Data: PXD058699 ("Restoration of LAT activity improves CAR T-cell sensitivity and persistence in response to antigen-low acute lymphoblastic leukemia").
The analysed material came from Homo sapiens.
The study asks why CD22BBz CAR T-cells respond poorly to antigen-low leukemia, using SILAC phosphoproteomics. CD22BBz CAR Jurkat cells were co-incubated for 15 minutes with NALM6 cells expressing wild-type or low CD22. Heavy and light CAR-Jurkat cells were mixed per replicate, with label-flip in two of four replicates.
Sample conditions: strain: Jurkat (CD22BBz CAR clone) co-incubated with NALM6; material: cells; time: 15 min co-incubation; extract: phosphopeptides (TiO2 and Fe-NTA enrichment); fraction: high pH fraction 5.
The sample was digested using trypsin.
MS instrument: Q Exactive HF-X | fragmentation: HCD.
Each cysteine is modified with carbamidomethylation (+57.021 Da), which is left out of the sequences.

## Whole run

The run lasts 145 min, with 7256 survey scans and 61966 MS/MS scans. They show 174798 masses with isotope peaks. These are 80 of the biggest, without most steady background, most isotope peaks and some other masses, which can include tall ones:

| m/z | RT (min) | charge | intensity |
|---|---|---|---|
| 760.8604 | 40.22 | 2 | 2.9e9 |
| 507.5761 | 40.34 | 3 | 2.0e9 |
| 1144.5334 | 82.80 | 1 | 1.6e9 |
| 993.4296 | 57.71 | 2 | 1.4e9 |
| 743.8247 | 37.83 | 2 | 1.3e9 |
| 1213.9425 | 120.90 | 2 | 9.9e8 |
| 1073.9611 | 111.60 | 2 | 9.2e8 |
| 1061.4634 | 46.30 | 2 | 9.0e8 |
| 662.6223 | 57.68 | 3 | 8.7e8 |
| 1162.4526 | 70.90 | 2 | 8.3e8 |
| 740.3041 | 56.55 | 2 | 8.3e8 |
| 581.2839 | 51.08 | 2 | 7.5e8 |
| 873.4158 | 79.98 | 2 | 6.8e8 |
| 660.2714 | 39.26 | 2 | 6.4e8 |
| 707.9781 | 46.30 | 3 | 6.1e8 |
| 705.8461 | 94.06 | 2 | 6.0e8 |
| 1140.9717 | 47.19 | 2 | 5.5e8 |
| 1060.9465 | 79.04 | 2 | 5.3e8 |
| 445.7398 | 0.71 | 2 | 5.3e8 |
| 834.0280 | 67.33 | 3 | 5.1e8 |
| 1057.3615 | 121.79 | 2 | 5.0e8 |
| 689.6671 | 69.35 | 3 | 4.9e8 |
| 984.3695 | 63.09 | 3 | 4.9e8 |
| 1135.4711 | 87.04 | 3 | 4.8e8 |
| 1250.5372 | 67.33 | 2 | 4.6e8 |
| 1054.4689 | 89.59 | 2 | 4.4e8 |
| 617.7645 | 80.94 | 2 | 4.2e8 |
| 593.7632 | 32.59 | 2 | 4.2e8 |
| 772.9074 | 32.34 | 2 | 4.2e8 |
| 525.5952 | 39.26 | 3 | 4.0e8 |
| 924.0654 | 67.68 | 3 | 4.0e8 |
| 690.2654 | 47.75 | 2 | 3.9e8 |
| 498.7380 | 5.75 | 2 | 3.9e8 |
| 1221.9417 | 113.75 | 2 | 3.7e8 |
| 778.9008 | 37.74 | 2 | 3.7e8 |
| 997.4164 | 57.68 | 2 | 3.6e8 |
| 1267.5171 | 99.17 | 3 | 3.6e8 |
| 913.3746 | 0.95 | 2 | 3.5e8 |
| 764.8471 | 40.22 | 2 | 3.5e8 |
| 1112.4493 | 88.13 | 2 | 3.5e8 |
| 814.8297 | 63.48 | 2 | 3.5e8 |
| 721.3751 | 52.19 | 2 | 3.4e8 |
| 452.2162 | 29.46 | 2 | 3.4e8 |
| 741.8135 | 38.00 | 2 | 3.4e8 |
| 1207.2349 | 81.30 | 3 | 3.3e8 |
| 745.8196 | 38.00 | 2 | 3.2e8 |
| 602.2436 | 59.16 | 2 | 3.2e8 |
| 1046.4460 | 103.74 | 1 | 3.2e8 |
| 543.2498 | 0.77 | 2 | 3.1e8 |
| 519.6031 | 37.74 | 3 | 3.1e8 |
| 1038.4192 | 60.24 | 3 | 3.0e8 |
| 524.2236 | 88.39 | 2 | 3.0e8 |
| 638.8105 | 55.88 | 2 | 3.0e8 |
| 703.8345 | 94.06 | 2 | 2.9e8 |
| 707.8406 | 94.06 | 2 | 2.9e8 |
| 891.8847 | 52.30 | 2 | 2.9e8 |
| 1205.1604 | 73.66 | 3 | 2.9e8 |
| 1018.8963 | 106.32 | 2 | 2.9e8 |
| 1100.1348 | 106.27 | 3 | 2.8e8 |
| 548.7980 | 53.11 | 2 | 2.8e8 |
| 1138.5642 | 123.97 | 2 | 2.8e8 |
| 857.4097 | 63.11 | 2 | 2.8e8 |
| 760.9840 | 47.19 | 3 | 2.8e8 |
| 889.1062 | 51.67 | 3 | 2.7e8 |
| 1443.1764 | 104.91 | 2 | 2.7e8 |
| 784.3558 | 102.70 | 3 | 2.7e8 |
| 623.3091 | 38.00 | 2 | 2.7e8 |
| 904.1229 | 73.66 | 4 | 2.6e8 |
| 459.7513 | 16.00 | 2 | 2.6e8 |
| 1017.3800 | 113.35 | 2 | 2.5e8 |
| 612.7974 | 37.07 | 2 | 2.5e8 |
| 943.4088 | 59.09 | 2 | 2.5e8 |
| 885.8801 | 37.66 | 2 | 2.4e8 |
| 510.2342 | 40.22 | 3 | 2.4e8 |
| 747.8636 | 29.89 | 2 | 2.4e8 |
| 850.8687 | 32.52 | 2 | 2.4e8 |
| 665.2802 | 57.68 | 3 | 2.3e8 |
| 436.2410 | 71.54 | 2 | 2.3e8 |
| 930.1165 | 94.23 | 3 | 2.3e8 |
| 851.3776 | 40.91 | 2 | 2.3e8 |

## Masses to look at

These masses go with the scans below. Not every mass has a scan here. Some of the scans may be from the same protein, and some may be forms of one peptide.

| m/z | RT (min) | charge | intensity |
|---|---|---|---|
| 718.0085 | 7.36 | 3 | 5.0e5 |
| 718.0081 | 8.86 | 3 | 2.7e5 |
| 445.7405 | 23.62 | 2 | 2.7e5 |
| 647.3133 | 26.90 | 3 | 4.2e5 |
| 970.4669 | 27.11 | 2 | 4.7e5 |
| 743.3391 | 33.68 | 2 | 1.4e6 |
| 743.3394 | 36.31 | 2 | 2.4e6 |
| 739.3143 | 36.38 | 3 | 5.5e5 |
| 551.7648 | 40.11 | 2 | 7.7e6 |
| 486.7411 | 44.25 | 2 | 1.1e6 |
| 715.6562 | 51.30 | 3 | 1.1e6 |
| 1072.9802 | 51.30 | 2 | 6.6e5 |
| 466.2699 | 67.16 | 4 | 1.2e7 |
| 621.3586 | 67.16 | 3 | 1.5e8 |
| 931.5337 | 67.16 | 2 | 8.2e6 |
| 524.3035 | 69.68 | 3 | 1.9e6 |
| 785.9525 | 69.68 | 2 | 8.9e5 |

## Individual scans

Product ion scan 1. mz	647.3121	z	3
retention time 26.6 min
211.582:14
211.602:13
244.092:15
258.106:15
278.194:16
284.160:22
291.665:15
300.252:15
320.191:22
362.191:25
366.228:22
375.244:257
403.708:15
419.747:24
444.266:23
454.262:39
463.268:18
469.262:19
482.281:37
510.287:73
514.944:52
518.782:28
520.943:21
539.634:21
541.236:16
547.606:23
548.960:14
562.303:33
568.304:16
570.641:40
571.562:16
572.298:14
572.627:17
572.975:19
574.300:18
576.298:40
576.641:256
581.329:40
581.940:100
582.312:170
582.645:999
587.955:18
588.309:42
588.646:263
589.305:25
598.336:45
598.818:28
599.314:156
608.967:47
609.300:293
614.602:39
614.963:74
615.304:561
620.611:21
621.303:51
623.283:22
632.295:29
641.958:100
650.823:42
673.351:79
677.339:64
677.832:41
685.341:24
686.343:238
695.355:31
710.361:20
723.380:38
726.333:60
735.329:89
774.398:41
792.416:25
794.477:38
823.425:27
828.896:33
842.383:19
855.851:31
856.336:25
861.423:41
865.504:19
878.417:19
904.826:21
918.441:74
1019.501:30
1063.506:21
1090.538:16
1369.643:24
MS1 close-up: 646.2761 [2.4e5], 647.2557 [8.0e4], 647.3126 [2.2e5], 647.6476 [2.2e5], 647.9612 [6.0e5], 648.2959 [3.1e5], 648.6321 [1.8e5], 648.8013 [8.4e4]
Sequences that fit:
  SPVGK(+4)S(ph)PPSTGSTYGSSQK(+4), good
Source protein: Thyroid hormone receptor-associated protein 3 (THRAP3, Q9Y2W1)
Ions assigned: 366.228: y3, 510.287: y5, 673.351: y6, 774.398: y7, 861.423: y8, 918.441: y9, 1019.501: y10, 650.823: y13++, 828.896: y16++, 878.417: y17++, 284.160: b3, 1369.643: y14-H3PO4, 685.341: y14-H3PO4++, 623.283: b6-NH3, 320.191: b7-H3PO4++, 695.355: b15-H3PO4++, 735.329: b15-H2O++

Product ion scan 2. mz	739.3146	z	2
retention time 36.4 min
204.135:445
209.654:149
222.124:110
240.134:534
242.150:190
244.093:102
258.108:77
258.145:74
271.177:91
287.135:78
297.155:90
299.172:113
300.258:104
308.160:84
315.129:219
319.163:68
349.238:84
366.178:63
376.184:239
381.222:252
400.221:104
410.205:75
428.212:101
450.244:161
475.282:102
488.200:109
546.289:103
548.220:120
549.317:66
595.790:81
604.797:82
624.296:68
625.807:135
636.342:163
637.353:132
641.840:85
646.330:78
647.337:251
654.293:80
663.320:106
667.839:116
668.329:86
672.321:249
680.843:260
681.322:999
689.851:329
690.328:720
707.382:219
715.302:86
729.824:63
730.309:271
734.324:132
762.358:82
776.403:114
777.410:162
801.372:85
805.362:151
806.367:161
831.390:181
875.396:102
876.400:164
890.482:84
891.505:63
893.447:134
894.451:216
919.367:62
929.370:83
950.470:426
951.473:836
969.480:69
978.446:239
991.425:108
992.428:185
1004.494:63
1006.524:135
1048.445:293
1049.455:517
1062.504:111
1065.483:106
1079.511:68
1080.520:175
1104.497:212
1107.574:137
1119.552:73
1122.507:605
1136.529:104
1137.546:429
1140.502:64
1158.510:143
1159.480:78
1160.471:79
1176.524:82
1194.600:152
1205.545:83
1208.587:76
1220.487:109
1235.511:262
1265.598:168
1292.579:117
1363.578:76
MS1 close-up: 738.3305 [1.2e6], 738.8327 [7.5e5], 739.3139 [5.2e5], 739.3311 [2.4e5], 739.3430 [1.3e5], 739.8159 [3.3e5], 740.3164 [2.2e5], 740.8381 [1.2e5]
Sequences that fit:
  EKGSFS(ph)DTGLGDGK, good
Source protein: Thyroid hormone receptor-associated protein 3 (THRAP3, Q9Y2W1)
Ions assigned: 204.135: y2, 319.163: y3, 376.184: y4, 546.289: y6, 647.337: y7, 762.358: y8, 929.370: y9, 1220.487: y12, 258.145: b2, 1159.480: b11, 831.390: y9-H3PO4, 978.446: y10-H3PO4, 1065.483: y11-H3PO4, 1122.507: y12-H3PO4, 625.807: y13-H3PO4++, 240.134: b2-H2O, 297.155: b3-H2O, 1176.524: b12-H3PO4, 690.328: parent-H3PO4++, 730.309: parent-H2O++

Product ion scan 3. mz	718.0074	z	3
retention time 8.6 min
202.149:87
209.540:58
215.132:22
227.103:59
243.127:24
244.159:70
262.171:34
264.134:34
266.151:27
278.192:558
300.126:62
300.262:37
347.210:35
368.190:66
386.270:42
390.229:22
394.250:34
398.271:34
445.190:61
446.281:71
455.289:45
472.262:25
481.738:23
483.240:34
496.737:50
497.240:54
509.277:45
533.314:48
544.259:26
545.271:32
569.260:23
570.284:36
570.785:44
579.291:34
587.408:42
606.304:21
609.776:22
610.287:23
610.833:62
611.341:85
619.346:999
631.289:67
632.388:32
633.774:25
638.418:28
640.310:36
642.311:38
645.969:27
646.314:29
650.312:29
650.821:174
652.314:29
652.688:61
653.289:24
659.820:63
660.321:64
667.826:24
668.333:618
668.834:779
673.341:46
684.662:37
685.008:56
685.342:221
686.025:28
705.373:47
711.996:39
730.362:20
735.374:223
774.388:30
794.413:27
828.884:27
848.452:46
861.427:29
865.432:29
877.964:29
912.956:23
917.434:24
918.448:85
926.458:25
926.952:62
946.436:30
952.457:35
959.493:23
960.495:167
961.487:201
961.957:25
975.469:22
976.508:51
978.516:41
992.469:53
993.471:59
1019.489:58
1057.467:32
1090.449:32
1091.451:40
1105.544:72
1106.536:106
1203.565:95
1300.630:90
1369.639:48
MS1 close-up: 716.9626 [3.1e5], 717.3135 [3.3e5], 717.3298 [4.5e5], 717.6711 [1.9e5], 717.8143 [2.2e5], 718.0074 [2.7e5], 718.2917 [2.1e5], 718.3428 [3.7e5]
Against scan 1, this peptide measures about 212.09 Da heavier. The peaks in common include that scan's y6, y7, y8, y9, y10, y13++ and y16++.
Sequences that fit:
  K(+4)S(ph)PVGK(+4)S(ph)PPSTGSTYGSSQK(+4), firm
Source protein: Thyroid hormone receptor-associated protein 3 (THRAP3, Q9Y2W1)
Ions assigned: 673.341: y6, 774.388: y7, 861.427: y8, 918.448: y9, 1019.489: y10, 1106.536: y11, 1203.565: y12, 1300.630: y13, 650.821: y13++, 828.884: y16++, 926.952: y18++, 300.126: b2, 262.171: y2-NH3, 642.311: y13-NH3++, 1369.639: y14-H3PO4, 877.964: y18-H3PO4++, 202.149: b2-H3PO4, 398.271: b4-H3PO4, 455.289: b5-H3PO4, 587.408: b6-H3PO4, 952.457: b19-H3PO4++, 685.342: parent-H3PO4+++, 711.996: parent-H2O+++

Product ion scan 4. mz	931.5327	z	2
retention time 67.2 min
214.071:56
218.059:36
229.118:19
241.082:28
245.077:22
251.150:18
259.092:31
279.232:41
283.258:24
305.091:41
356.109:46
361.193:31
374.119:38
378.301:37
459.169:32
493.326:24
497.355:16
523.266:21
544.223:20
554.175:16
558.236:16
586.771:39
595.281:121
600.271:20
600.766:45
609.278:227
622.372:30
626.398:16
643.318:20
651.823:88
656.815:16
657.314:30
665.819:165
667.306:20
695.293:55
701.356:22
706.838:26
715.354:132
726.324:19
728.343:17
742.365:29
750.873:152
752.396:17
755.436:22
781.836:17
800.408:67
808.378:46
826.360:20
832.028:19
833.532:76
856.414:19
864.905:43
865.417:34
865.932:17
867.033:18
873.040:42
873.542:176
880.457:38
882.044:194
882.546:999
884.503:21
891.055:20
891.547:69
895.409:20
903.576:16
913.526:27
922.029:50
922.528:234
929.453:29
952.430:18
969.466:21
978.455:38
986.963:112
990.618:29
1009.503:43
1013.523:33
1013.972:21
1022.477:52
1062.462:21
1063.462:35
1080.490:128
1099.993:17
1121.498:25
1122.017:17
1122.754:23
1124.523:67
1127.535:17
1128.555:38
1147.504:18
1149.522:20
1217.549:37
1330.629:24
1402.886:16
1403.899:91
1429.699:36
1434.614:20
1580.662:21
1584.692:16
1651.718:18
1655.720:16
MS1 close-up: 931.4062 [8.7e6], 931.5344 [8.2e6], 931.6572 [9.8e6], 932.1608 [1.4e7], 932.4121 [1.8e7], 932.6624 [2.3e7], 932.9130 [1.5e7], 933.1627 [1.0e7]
Sequences that fit: not identified

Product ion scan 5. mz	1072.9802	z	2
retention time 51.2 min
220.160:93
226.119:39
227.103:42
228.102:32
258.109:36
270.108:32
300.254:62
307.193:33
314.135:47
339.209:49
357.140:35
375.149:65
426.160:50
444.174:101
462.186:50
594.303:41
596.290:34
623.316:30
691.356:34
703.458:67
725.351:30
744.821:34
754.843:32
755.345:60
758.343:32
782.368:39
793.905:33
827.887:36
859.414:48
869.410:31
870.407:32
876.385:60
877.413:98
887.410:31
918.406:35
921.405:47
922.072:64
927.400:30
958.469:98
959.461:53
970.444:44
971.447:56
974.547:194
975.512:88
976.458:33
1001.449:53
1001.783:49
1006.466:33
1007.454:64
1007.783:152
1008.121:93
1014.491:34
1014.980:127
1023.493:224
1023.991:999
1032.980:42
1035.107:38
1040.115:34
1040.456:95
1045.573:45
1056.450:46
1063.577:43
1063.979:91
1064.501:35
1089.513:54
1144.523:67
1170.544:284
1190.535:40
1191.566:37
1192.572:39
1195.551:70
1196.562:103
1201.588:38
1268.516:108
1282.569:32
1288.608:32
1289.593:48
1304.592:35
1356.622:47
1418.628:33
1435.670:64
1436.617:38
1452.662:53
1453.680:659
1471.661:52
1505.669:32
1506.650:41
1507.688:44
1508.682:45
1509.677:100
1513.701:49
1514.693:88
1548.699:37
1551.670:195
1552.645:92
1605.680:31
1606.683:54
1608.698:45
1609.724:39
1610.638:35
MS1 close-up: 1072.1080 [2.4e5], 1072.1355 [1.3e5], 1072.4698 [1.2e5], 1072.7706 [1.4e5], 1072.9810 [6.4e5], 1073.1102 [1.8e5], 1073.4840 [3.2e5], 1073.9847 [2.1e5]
Sequences that fit:
  ASESSK(+4)PWPDATYGTGS(ph)ASR(+6), tentative
  ASESSK(+4)PWPDATYGT(ph)GSASR(+6), speculative
  ASESSK(+4)PWPDAT(ph)YGTGSASR(+6), speculative
Source protein: Thyroid hormone receptor-associated protein 3 (THRAP3, Q9Y2W1)
Ions assigned, assuming the first: 339.209: y3, 1056.450: y10, 1268.516: y12, 1551.670: y14, 375.149: b4, 462.186: b5, 594.303: b6, 691.356: b7, 1089.513: b10, 623.316: y7-H3PO4, 958.469: y10-H3PO4, 1170.544: y12-H3PO4, 1356.622: y13-H3PO4, 1436.617: y13-H2O, 1453.680: y14-H3PO4, 270.108: b3-H2O, 357.140: b4-H2O, 444.174: b5-H2O, 859.414: b8-H2O, 1023.991: parent-H3PO4++, 1063.979: parent-H2O++, 220.160: internal SK(+4), 307.193: internal SSK(+4)

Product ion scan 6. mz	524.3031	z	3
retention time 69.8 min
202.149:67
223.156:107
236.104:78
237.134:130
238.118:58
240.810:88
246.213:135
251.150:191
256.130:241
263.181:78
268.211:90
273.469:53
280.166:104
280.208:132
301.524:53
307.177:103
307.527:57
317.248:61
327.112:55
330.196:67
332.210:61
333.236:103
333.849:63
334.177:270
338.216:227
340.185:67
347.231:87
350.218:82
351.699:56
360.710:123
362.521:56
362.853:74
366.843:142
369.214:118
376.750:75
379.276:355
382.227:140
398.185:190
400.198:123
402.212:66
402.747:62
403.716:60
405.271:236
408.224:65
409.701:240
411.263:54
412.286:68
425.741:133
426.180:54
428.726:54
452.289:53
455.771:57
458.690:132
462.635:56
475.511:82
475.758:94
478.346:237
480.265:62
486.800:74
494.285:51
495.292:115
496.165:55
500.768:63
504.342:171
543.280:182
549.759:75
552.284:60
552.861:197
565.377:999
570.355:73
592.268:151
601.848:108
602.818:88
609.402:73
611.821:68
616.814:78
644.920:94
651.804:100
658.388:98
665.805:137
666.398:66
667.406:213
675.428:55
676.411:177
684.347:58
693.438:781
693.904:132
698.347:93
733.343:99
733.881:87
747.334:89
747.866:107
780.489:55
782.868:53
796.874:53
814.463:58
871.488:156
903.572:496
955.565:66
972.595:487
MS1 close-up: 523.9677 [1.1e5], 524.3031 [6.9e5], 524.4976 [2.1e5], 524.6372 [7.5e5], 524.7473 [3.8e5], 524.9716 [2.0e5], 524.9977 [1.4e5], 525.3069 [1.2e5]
Sequences that fit:
  SPALK(+4)S(ph)PLQSVVVR(+6), firm
Source protein: Thyroid hormone receptor-associated protein 3 (THRAP3, Q9Y2W1)
Ions assigned: 280.208: y2, 379.276: y3, 478.346: y4, 565.377: y5, 693.438: y6, 903.572: y8, 452.289: y8++, 601.848: y10++, 658.388: y11++, 693.904: y12++, 495.292: y13+++, 256.130: b3, 369.214: b4, 263.181: y2-NH3, 675.428: y6-H2O, 676.411: y6-NH3, 338.216: y6-H2O++, 972.595: y9-H3PO4, 486.800: y9-H3PO4++, 552.861: y10-H3PO4++, 609.402: y11-H3PO4++, 644.920: y12-H3PO4++, 238.118: b3-H2O, 570.355: b6-H3PO4, 667.406: b7-H3PO4, 780.489: b8-H3PO4, 246.213: internal LK(+4), 317.248: internal ALK(+4)

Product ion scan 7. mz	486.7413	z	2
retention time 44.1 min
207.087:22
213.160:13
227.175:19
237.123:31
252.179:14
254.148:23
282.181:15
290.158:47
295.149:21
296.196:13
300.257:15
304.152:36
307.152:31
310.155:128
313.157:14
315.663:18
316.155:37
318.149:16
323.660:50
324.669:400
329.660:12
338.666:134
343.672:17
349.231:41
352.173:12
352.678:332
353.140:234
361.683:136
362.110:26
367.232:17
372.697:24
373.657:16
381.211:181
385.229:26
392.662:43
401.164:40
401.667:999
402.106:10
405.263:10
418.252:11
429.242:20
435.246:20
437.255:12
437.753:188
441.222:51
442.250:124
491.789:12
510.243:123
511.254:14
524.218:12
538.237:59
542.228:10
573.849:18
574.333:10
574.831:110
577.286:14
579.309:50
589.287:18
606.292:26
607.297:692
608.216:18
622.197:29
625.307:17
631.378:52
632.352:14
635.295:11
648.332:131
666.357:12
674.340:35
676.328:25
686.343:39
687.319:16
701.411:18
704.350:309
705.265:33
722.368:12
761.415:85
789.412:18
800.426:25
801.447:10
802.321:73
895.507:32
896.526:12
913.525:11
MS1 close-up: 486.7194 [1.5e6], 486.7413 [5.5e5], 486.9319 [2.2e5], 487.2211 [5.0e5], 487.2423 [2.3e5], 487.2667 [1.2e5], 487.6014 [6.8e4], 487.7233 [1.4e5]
Sequences that fit:
  ILS(ph)HGGFR(+6), firm
Source protein: Interleukin enhancer-binding factor 2 (ILF2, Q12905)
Ions assigned: 385.229: y3, 442.250: y4, 579.309: y5, 290.158: y5++, 373.657: y6++, 227.175: b2, 648.332: y6-H3PO4, 324.669: y6-H3PO4++, 761.415: y7-H3PO4, 381.211: y7-H3PO4++, 296.196: b3-H3PO4, 437.753: parent-H3PO4++

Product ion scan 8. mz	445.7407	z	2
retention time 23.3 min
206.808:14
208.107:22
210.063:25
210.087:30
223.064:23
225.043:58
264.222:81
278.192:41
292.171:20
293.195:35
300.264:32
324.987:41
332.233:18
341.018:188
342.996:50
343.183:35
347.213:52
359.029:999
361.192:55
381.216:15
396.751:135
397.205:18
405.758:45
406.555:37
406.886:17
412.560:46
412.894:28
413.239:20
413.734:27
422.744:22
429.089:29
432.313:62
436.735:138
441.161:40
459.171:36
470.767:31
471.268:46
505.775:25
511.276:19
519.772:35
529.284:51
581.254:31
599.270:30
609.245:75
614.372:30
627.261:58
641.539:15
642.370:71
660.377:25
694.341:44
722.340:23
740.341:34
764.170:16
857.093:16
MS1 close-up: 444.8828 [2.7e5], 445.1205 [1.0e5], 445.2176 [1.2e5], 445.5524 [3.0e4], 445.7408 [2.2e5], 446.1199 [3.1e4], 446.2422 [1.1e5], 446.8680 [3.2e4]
Sequences that fit:
  ER(+6)S(ph)PALK(+4), firm
Source protein: Thyroid hormone receptor-associated protein 3 (THRAP3, Q9Y2W1)
Ions assigned: 264.222: y2, 432.313: y4, 381.216: y6++, 292.171: b2, 459.171: b3, 627.261: b5, 740.341: b6, 332.233: y6-H3PO4++, 361.192: b3-H3PO4, 441.161: b3-H2O, 529.284: b5-H3PO4, 609.245: b5-H2O, 642.370: b6-H3PO4, 722.340: b6-H2O, 396.751: parent-H3PO4++, 436.735: parent-H2O++

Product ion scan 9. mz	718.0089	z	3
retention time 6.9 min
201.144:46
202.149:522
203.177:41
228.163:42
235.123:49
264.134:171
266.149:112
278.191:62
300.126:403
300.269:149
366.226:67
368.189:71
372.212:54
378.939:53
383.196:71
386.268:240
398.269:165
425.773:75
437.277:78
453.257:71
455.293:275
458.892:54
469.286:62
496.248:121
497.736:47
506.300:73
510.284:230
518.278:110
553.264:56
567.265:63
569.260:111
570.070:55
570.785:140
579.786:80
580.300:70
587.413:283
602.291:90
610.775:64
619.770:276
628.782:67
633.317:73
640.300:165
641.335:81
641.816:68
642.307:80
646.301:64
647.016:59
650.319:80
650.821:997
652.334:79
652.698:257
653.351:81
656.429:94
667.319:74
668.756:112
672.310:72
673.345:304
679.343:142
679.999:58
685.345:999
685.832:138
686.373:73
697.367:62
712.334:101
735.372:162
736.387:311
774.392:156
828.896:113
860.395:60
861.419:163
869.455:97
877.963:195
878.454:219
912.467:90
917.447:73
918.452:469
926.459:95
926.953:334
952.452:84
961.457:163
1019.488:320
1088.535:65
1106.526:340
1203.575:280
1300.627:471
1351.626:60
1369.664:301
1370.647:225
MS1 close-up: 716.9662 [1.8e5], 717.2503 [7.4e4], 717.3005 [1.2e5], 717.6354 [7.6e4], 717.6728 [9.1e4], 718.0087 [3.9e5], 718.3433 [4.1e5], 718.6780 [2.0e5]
Same precursor as scan 3, but 2 min earlier. Shared peaks include scan 3's y9, y10, y11, y12, y13, y13++, y16++ and y18++.
Sequences that fit:
  K(+4)S(ph)PVGK(+4)S(ph)PPSTGSTYGSSQK(+4), firm
Source protein: Thyroid hormone receptor-associated protein 3 (THRAP3, Q9Y2W1)
Ions assigned: 366.226: y3, 453.257: y4, 510.284: y5, 673.345: y6, 774.392: y7, 861.419: y8, 918.452: y9, 1019.488: y10, 1106.526: y11, 1203.575: y12, 602.291: y12++, 1300.627: y13, 650.821: y13++, 828.896: y16++, 926.953: y18++, 300.126: b2, 496.248: b4, 553.264: b5, 567.265: b10++, 646.301: b12++, 1088.535: y11-H2O, 641.816: y13-H2O++, 642.307: y13-NH3++, 1369.664: y14-H3PO4, 877.963: y18-H3PO4++, 961.457: y19-H3PO4++, 202.149: b2-H3PO4, 398.269: b4-H3PO4, 455.293: b5-H3PO4, 587.413: b6-H3PO4, 518.278: b10-H3PO4++, 952.452: b19-H3PO4++, 685.345: parent-H3PO4+++, 712.334: parent-NH3+++, 386.268: internal PVGK(+4), 650.319: internal PVGK(+4)S(ph)P

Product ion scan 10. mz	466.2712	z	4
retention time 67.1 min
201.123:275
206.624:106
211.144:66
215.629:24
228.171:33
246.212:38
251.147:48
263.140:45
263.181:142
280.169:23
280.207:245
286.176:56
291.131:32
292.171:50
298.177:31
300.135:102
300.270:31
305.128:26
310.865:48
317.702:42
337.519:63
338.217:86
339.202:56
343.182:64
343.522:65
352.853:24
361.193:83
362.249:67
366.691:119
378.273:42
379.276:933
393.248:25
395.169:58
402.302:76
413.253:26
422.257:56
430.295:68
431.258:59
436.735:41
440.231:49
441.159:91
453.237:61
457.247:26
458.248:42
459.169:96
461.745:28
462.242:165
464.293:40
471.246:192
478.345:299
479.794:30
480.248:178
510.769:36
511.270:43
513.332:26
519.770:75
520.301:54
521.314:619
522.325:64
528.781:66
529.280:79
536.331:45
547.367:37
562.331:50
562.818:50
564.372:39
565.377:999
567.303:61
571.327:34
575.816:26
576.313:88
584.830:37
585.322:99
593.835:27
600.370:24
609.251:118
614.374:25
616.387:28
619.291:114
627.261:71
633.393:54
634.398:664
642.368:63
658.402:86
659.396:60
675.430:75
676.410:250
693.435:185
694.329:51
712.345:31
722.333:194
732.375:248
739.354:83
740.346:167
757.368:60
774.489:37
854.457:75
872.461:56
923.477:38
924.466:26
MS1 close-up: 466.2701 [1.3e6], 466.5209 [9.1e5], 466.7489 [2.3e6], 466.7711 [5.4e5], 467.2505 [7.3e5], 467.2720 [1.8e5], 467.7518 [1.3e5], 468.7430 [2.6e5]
Against scan 6, this peptide measures about 291.17 Da heavier. Recurring here: scan 6's y2, y3, y4, y5 and y6.
Sequences that fit:
  ER(+6)S(ph)PALK(+4)SPLQSVVVR(+6), firm
Source protein: Thyroid hormone receptor-associated protein 3 (THRAP3, Q9Y2W1)
Ions assigned: 280.207: y2, 379.276: y3, 478.345: y4, 565.377: y5, 693.435: y6, 292.171: b2, 459.169: b3, 627.261: b5, 740.346: b6, 872.461: b7, 436.735: b7++, 480.248: b8++, 528.781: b9++, 352.853: b9+++, 585.322: b10++, 462.242: b12+++, 263.181: y2-NH3, 362.249: y3-NH3, 547.367: y5-H2O, 675.430: y6-H2O, 676.410: y6-NH3, 338.217: y6-H2O++, 361.193: b3-H3PO4, 441.159: b3-H2O, 458.248: b4-H3PO4, 529.280: b5-H3PO4, 609.251: b5-H2O, 305.128: b5-H2O++, 642.368: b6-H3PO4, 722.333: b6-H2O, 774.489: b7-H3PO4, 854.457: b7-H2O, 431.258: b8-H3PO4++, 471.246: b8-H2O++, 479.794: b9-H3PO4++, 519.770: b9-H2O++, 536.331: b10-H3PO4++, 576.313: b10-H2O++, 712.345: a6, 211.144: internal PL, 246.212: internal LK(+4), 286.176: internal SVV, 298.177: internal SPL, 339.202: internal PLQ, 430.295: internal LK(+4)SP

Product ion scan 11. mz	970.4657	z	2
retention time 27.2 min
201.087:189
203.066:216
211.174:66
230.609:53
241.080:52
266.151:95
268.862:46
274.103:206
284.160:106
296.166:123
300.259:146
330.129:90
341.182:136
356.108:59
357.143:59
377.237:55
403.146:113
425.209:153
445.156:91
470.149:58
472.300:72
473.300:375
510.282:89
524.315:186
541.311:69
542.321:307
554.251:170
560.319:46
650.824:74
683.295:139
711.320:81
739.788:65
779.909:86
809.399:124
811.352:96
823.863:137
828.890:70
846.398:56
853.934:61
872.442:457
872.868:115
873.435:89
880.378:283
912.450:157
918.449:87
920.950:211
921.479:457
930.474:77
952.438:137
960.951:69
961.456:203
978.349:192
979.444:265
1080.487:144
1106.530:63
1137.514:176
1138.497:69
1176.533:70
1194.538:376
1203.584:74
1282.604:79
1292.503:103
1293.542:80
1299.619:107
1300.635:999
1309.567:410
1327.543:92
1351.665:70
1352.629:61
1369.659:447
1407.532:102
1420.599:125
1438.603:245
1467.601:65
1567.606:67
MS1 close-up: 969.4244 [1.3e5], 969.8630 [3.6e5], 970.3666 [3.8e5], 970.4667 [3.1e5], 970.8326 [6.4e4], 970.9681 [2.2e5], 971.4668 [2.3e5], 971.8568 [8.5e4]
The same neutral mass as scan 1, in a different charge state. The peaks in common include scan 1's b3, y5, y9, y13++ and y16++.
Sequences that fit:
  SPVGK(+4)S(ph)PPSTGSTYGSSQK(+4), firm
Source protein: Thyroid hormone receptor-associated protein 3 (THRAP3, Q9Y2W1)
Ions assigned: 510.282: y5, 918.449: y9, 1106.530: y11, 1203.584: y12, 1300.635: y13, 650.824: y13++, 828.890: y16++, 284.160: b3, 341.182: b4, 473.300: b5, 1369.659: y14-H3PO4, 779.909: y16-H3PO4++, 266.151: b3-H2O, 542.321: b6-H3PO4, 921.479: parent-H3PO4++, 961.456: parent-H2O++

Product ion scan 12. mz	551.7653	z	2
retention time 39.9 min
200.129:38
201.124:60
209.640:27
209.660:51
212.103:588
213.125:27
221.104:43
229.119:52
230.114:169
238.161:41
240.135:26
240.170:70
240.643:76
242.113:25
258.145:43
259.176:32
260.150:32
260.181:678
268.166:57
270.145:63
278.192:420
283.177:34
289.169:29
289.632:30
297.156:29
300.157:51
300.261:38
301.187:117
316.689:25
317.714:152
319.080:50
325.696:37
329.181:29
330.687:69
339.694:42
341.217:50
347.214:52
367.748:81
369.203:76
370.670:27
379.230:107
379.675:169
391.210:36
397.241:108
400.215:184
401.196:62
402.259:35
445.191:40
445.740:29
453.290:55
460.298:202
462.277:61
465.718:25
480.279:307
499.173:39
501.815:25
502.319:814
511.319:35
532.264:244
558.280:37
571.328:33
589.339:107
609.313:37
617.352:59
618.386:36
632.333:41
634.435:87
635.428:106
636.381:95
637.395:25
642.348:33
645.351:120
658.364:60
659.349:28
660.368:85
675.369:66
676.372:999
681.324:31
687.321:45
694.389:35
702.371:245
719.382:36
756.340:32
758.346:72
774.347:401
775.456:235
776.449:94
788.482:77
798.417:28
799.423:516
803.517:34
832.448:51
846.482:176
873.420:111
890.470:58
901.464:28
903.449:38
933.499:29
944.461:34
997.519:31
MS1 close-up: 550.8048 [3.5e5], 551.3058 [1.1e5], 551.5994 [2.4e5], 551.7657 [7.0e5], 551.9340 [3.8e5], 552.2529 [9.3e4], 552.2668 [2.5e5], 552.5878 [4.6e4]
Sequences that fit:
  ASAVSELS(ph)PR(+6), firm
Source protein: Thyroid hormone receptor-associated protein 3 (THRAP3, Q9Y2W1)
Ions assigned: 278.192: y2, 445.191: y3, 558.280: y4, 687.321: y5, 774.347: y6, 873.420: y7, 944.461: y8, 230.114: b3, 329.181: b4, 260.181: y2-H2O, 347.214: y3-H3PO4, 460.298: y4-H3PO4, 589.339: y5-H3PO4, 676.372: y6-H3PO4, 756.340: y6-H2O, 846.482: y8-H3PO4, 933.499: y9-H3PO4, 212.103: b3-H2O, 301.187: a4, 240.135: internal SAV-H2O, 258.145: internal SAV

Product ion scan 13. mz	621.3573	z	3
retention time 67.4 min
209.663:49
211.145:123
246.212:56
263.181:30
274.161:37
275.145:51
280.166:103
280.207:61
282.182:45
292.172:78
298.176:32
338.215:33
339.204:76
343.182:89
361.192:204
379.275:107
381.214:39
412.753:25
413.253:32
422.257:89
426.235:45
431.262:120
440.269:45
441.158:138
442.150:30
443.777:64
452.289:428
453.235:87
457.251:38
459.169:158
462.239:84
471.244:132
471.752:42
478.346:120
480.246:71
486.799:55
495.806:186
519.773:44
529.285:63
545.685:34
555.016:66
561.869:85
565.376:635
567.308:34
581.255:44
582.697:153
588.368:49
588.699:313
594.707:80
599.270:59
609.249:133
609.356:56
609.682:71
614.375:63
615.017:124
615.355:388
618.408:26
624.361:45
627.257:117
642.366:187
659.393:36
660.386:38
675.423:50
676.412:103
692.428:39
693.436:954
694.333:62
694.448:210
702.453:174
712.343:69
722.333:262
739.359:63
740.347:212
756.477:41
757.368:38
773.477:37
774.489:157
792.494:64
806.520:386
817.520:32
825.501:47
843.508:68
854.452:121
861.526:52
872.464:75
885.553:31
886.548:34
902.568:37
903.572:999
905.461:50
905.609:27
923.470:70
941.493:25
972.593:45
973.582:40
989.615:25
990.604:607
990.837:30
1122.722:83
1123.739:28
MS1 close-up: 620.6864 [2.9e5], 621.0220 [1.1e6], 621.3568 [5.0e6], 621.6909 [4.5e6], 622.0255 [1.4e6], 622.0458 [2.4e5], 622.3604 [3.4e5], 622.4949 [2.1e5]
The same neutral mass as scan 10, at another charge and at about the same time. Recurring here: scan 10's b5, b6, b7, y2, y3, y4, y5 and y6.
Sequences that fit:
  ER(+6)S(ph)PALK(+4)SPLQSVVVR(+6), firm
Source protein: Thyroid hormone receptor-associated protein 3 (THRAP3, Q9Y2W1)
Ions assigned: 280.207: y2, 379.275: y3, 478.346: y4, 565.376: y5, 693.436: y6, 806.520: y7, 903.572: y8, 452.289: y8++, 990.604: y9, 495.806: y9++, 1122.722: y10, 561.869: y10++, 618.408: y11++, 702.453: y13++, 292.172: b2, 459.169: b3, 627.257: b5, 740.347: b6, 872.464: b7, 263.181: y2-NH3, 675.423: y6-H2O, 676.412: y6-NH3, 338.215: y6-H2O++, 885.553: y8-H2O, 886.548: y8-NH3, 443.777: y8-NH3++, 972.593: y9-H2O, 973.582: y9-NH3, 486.799: y9-H2O++, 274.161: b2-H2O, 275.145: b2-NH3, 361.192: b3-H3PO4, 441.158: b3-H2O, 529.285: b5-H3PO4, 609.249: b5-H2O, 642.366: b6-H3PO4, 722.333: b6-H2O, 774.489: b7-H3PO4, 854.452: b7-H2O, 861.526: b8-H3PO4, 941.493: b8-H2O, 431.262: b8-H3PO4++, 471.244: b8-H2O++, 519.773: b9-H2O++, 588.699: parent-H3PO4+++, 615.355: parent-H2O+++, 211.145: internal PL, 246.212: internal LK(+4), 280.166: internal SPL-H2O, 282.182: internal PAL, 298.176: internal SPL, 339.204: internal PLQ, 426.235: internal SPLQ

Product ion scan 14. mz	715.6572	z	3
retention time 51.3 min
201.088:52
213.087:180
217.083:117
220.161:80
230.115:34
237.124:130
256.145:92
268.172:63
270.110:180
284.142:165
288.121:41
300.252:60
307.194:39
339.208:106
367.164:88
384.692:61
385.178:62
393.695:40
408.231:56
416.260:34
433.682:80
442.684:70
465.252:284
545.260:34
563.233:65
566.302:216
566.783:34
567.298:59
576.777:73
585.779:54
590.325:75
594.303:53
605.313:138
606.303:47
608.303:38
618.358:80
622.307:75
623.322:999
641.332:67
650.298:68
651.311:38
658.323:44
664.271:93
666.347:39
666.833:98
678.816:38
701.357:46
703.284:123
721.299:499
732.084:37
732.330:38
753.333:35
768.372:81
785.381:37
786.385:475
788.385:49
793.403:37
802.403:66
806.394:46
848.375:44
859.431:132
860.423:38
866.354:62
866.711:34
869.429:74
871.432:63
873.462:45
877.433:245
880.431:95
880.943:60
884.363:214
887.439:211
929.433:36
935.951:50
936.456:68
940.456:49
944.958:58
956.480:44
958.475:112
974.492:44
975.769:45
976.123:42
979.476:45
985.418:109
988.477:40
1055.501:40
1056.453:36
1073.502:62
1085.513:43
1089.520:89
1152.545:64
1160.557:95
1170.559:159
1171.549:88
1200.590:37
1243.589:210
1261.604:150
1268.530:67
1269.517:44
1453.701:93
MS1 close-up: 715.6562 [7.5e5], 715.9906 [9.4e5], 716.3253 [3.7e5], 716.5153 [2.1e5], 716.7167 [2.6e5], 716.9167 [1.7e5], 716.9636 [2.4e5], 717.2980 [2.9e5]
Sequences that fit:
  ASESSK(+4)PWPDATYGTGS(ph)ASR(+6), firm
Source protein: Thyroid hormone receptor-associated protein 3 (THRAP3, Q9Y2W1)
Ions assigned: 268.172: y2, 339.208: y3, 563.233: y5, 664.271: y6, 721.299: y7, 884.363: y8, 442.684: y8++, 985.418: y9, 1056.453: y10, 1268.530: y12, 929.433: y17++, 288.121: b3, 594.303: b6, 877.433: b8, 974.492: b9, 1089.520: b10, 545.260: b10++, 1160.557: b11, 1261.604: b12, 408.231: y4-H3PO4, 465.252: y5-H3PO4, 566.302: y6-H3PO4, 623.322: y7-H3PO4, 703.284: y7-H2O, 786.385: y8-H3PO4, 866.354: y8-H2O, 393.695: y8-H3PO4++, 433.682: y8-H2O++, 887.439: y9-H3PO4, 958.475: y10-H3PO4, 1073.502: y11-H3PO4, 1170.559: y12-H3PO4, 585.779: y12-H3PO4++, 678.816: y13-H3PO4++, 1453.701: y14-H3PO4, 793.403: y15-H3PO4++, 880.431: y17-H3PO4++, 944.958: y18-H3PO4++, 988.477: y19-H3PO4++, 270.110: b3-H2O, 859.431: b8-H2O, 860.423: b8-NH3, 956.480: b9-H2O, 1243.589: b12-H2O, 622.307: b12-H2O++, 732.330: b14-H2O++, 213.087: internal PD, 217.083: internal SE, 220.161: internal SK(+4), 256.145: internal PW-CO, 284.142: internal PW, 307.194: internal SSK(+4), 416.260: internal K(+4)PW

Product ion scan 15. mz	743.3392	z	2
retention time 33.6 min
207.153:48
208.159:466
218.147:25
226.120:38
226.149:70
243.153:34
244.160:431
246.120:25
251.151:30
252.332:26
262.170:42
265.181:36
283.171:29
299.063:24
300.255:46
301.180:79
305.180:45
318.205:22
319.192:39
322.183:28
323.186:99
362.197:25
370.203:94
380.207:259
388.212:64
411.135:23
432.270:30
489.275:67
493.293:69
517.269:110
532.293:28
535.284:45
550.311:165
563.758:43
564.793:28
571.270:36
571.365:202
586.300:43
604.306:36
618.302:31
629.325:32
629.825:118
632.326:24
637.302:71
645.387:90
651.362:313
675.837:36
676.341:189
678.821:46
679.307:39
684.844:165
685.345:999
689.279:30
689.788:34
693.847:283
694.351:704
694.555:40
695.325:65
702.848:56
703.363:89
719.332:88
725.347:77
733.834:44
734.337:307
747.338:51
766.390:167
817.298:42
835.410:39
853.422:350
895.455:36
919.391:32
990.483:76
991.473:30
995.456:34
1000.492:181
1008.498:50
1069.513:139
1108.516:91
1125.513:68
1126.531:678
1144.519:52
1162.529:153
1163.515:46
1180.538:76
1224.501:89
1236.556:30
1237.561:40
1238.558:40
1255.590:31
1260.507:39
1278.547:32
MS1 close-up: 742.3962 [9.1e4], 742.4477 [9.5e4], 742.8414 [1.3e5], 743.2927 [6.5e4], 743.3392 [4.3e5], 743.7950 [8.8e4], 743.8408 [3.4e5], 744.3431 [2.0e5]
Sequences that fit:
  EK(+4)GS(ph)FSDTGLGDGK(+4), firm
Source protein: Thyroid hormone receptor-associated protein 3 (THRAP3, Q9Y2W1)
Ions assigned: 208.159: y2, 323.186: y3, 380.207: y4, 493.293: y5, 550.311: y6, 651.362: y7, 766.390: y8, 853.422: y9, 1000.492: y10, 1224.501: y12, 678.821: y13++, 262.170: b2, 319.192: b3, 305.180: y3-H2O, 362.197: y4-H2O, 835.410: y9-H2O, 1069.513: y11-H3PO4, 1126.531: y12-H3PO4, 629.825: y13-H3PO4++, 244.160: b2-H2O, 301.180: b3-H2O, 388.212: b4-H3PO4, 535.284: b5-H3PO4, 817.298: b7-H2O, 1008.498: b10-H3PO4, 1180.538: b12-H3PO4, 1260.507: b12-H2O, 1237.561: b13-H3PO4, 694.351: parent-H3PO4++, 734.337: parent-H2O++, 1238.558: b13-H3PO4 M+1

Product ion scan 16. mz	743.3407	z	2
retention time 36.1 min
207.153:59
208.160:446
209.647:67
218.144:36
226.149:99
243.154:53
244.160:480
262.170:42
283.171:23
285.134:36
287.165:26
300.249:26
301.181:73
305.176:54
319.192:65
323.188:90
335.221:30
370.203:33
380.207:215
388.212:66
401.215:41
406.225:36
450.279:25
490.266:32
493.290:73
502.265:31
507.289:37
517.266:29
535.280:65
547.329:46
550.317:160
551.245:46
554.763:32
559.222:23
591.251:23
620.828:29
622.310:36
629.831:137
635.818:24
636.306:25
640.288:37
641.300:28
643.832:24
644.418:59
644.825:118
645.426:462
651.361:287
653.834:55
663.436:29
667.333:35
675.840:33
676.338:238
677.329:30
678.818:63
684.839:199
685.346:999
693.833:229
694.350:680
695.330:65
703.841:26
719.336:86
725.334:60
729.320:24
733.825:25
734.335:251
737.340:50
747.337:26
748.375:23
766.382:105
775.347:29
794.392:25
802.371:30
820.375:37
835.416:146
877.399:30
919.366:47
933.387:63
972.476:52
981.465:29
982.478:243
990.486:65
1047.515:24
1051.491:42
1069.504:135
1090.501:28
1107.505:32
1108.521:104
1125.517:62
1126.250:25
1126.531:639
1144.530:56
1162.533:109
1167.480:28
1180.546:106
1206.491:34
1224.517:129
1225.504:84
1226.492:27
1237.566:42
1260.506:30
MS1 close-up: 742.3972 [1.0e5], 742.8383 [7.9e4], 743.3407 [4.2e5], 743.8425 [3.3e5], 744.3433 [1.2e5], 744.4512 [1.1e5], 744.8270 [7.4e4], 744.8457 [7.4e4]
Same precursor as scan 15, but 3 min later. A modification may sit on another residue here, which would move the fragments between the two sites. The peaks in common include that scan's y3, y4, y5, y6, y7, y8, y12 and y13++.
Sequences that fit:
  EK(+4)GSFS(ph)DTGLGDGK(+4), firm
Source protein: Thyroid hormone receptor-associated protein 3 (THRAP3, Q9Y2W1)
Ions assigned: 208.160: y2, 323.188: y3, 380.207: y4, 493.290: y5, 550.317: y6, 651.361: y7, 766.382: y8, 933.387: y9, 1167.480: y11, 1224.517: y12, 678.818: y13++, 262.170: b2, 319.192: b3, 406.225: b4, 305.176: y3-H2O, 748.375: y8-H2O, 835.416: y9-H3PO4, 982.478: y10-H3PO4, 1069.504: y11-H3PO4, 1126.531: y12-H3PO4, 1206.491: y12-H2O, 629.831: y13-H3PO4++, 244.160: b2-H2O, 301.181: b3-H2O, 388.212: b4-H2O, 535.280: b5-H2O, 622.310: b6-H3PO4, 737.340: b7-H3PO4, 1180.546: b12-H3PO4, 1260.506: b12-H2O, 1237.566: b13-H3PO4, 694.350: parent-H3PO4++, 734.335: parent-H2O++

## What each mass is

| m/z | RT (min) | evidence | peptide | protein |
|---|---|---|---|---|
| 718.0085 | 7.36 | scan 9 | K(+4)S(ph)PVGK(+4)S(ph)PPSTGSTYGSSQK(+4) | THRAP3 |
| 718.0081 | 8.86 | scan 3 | K(+4)S(ph)PVGK(+4)S(ph)PPSTGSTYGSSQK(+4) | THRAP3 |
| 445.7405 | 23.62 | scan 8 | ER(+6)S(ph)PALK(+4) | THRAP3 |
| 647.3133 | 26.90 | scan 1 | SPVGK(+4)S(ph)PPSTGSTYGSSQK(+4) | THRAP3 |
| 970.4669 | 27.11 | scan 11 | SPVGK(+4)S(ph)PPSTGSTYGSSQK(+4) | THRAP3 |
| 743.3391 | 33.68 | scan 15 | EK(+4)GS(ph)FSDTGLGDGK(+4) | THRAP3 |
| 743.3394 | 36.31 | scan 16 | EK(+4)GSFS(ph)DTGLGDGK(+4) | THRAP3 |
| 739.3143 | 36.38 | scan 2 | EKGSFS(ph)DTGLGDGK | THRAP3 |
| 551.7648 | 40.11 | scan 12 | ASAVSELS(ph)PR(+6) | THRAP3 |
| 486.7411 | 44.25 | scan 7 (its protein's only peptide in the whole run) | ILS(ph)HGGFR(+6) | ILF2 (rests on one peptide) |
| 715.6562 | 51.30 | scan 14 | ASESSK(+4)PWPDATYGTGS(ph)ASR(+6) | THRAP3 |
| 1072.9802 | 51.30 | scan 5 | ASESSK(+4)PWPDATYGTGS(ph)ASR(+6) (site uncertain) | THRAP3 |
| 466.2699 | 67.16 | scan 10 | ER(+6)S(ph)PALK(+4)SPLQSVVVR(+6) | THRAP3 |
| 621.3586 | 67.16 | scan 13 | ER(+6)S(ph)PALK(+4)SPLQSVVVR(+6) | THRAP3 |
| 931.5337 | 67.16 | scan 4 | unlabelled | - |
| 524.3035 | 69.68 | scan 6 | SPALK(+4)S(ph)PLQSVVVR(+6) | THRAP3 |
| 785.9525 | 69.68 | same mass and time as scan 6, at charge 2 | SPALK(+4)S(ph)PLQSVVVR(+6) | THRAP3 |

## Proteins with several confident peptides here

- Scans 1, 2, 3, 5, 6, 8, 9, 10, 11, 12, 13, 14, 15 and 16: 8 peptides of Thyroid hormone receptor-associated protein 3 (THRAP3, Q9Y2W1). These scans cover residues 216-261, 314-333 and 374-387 of its 955 residues.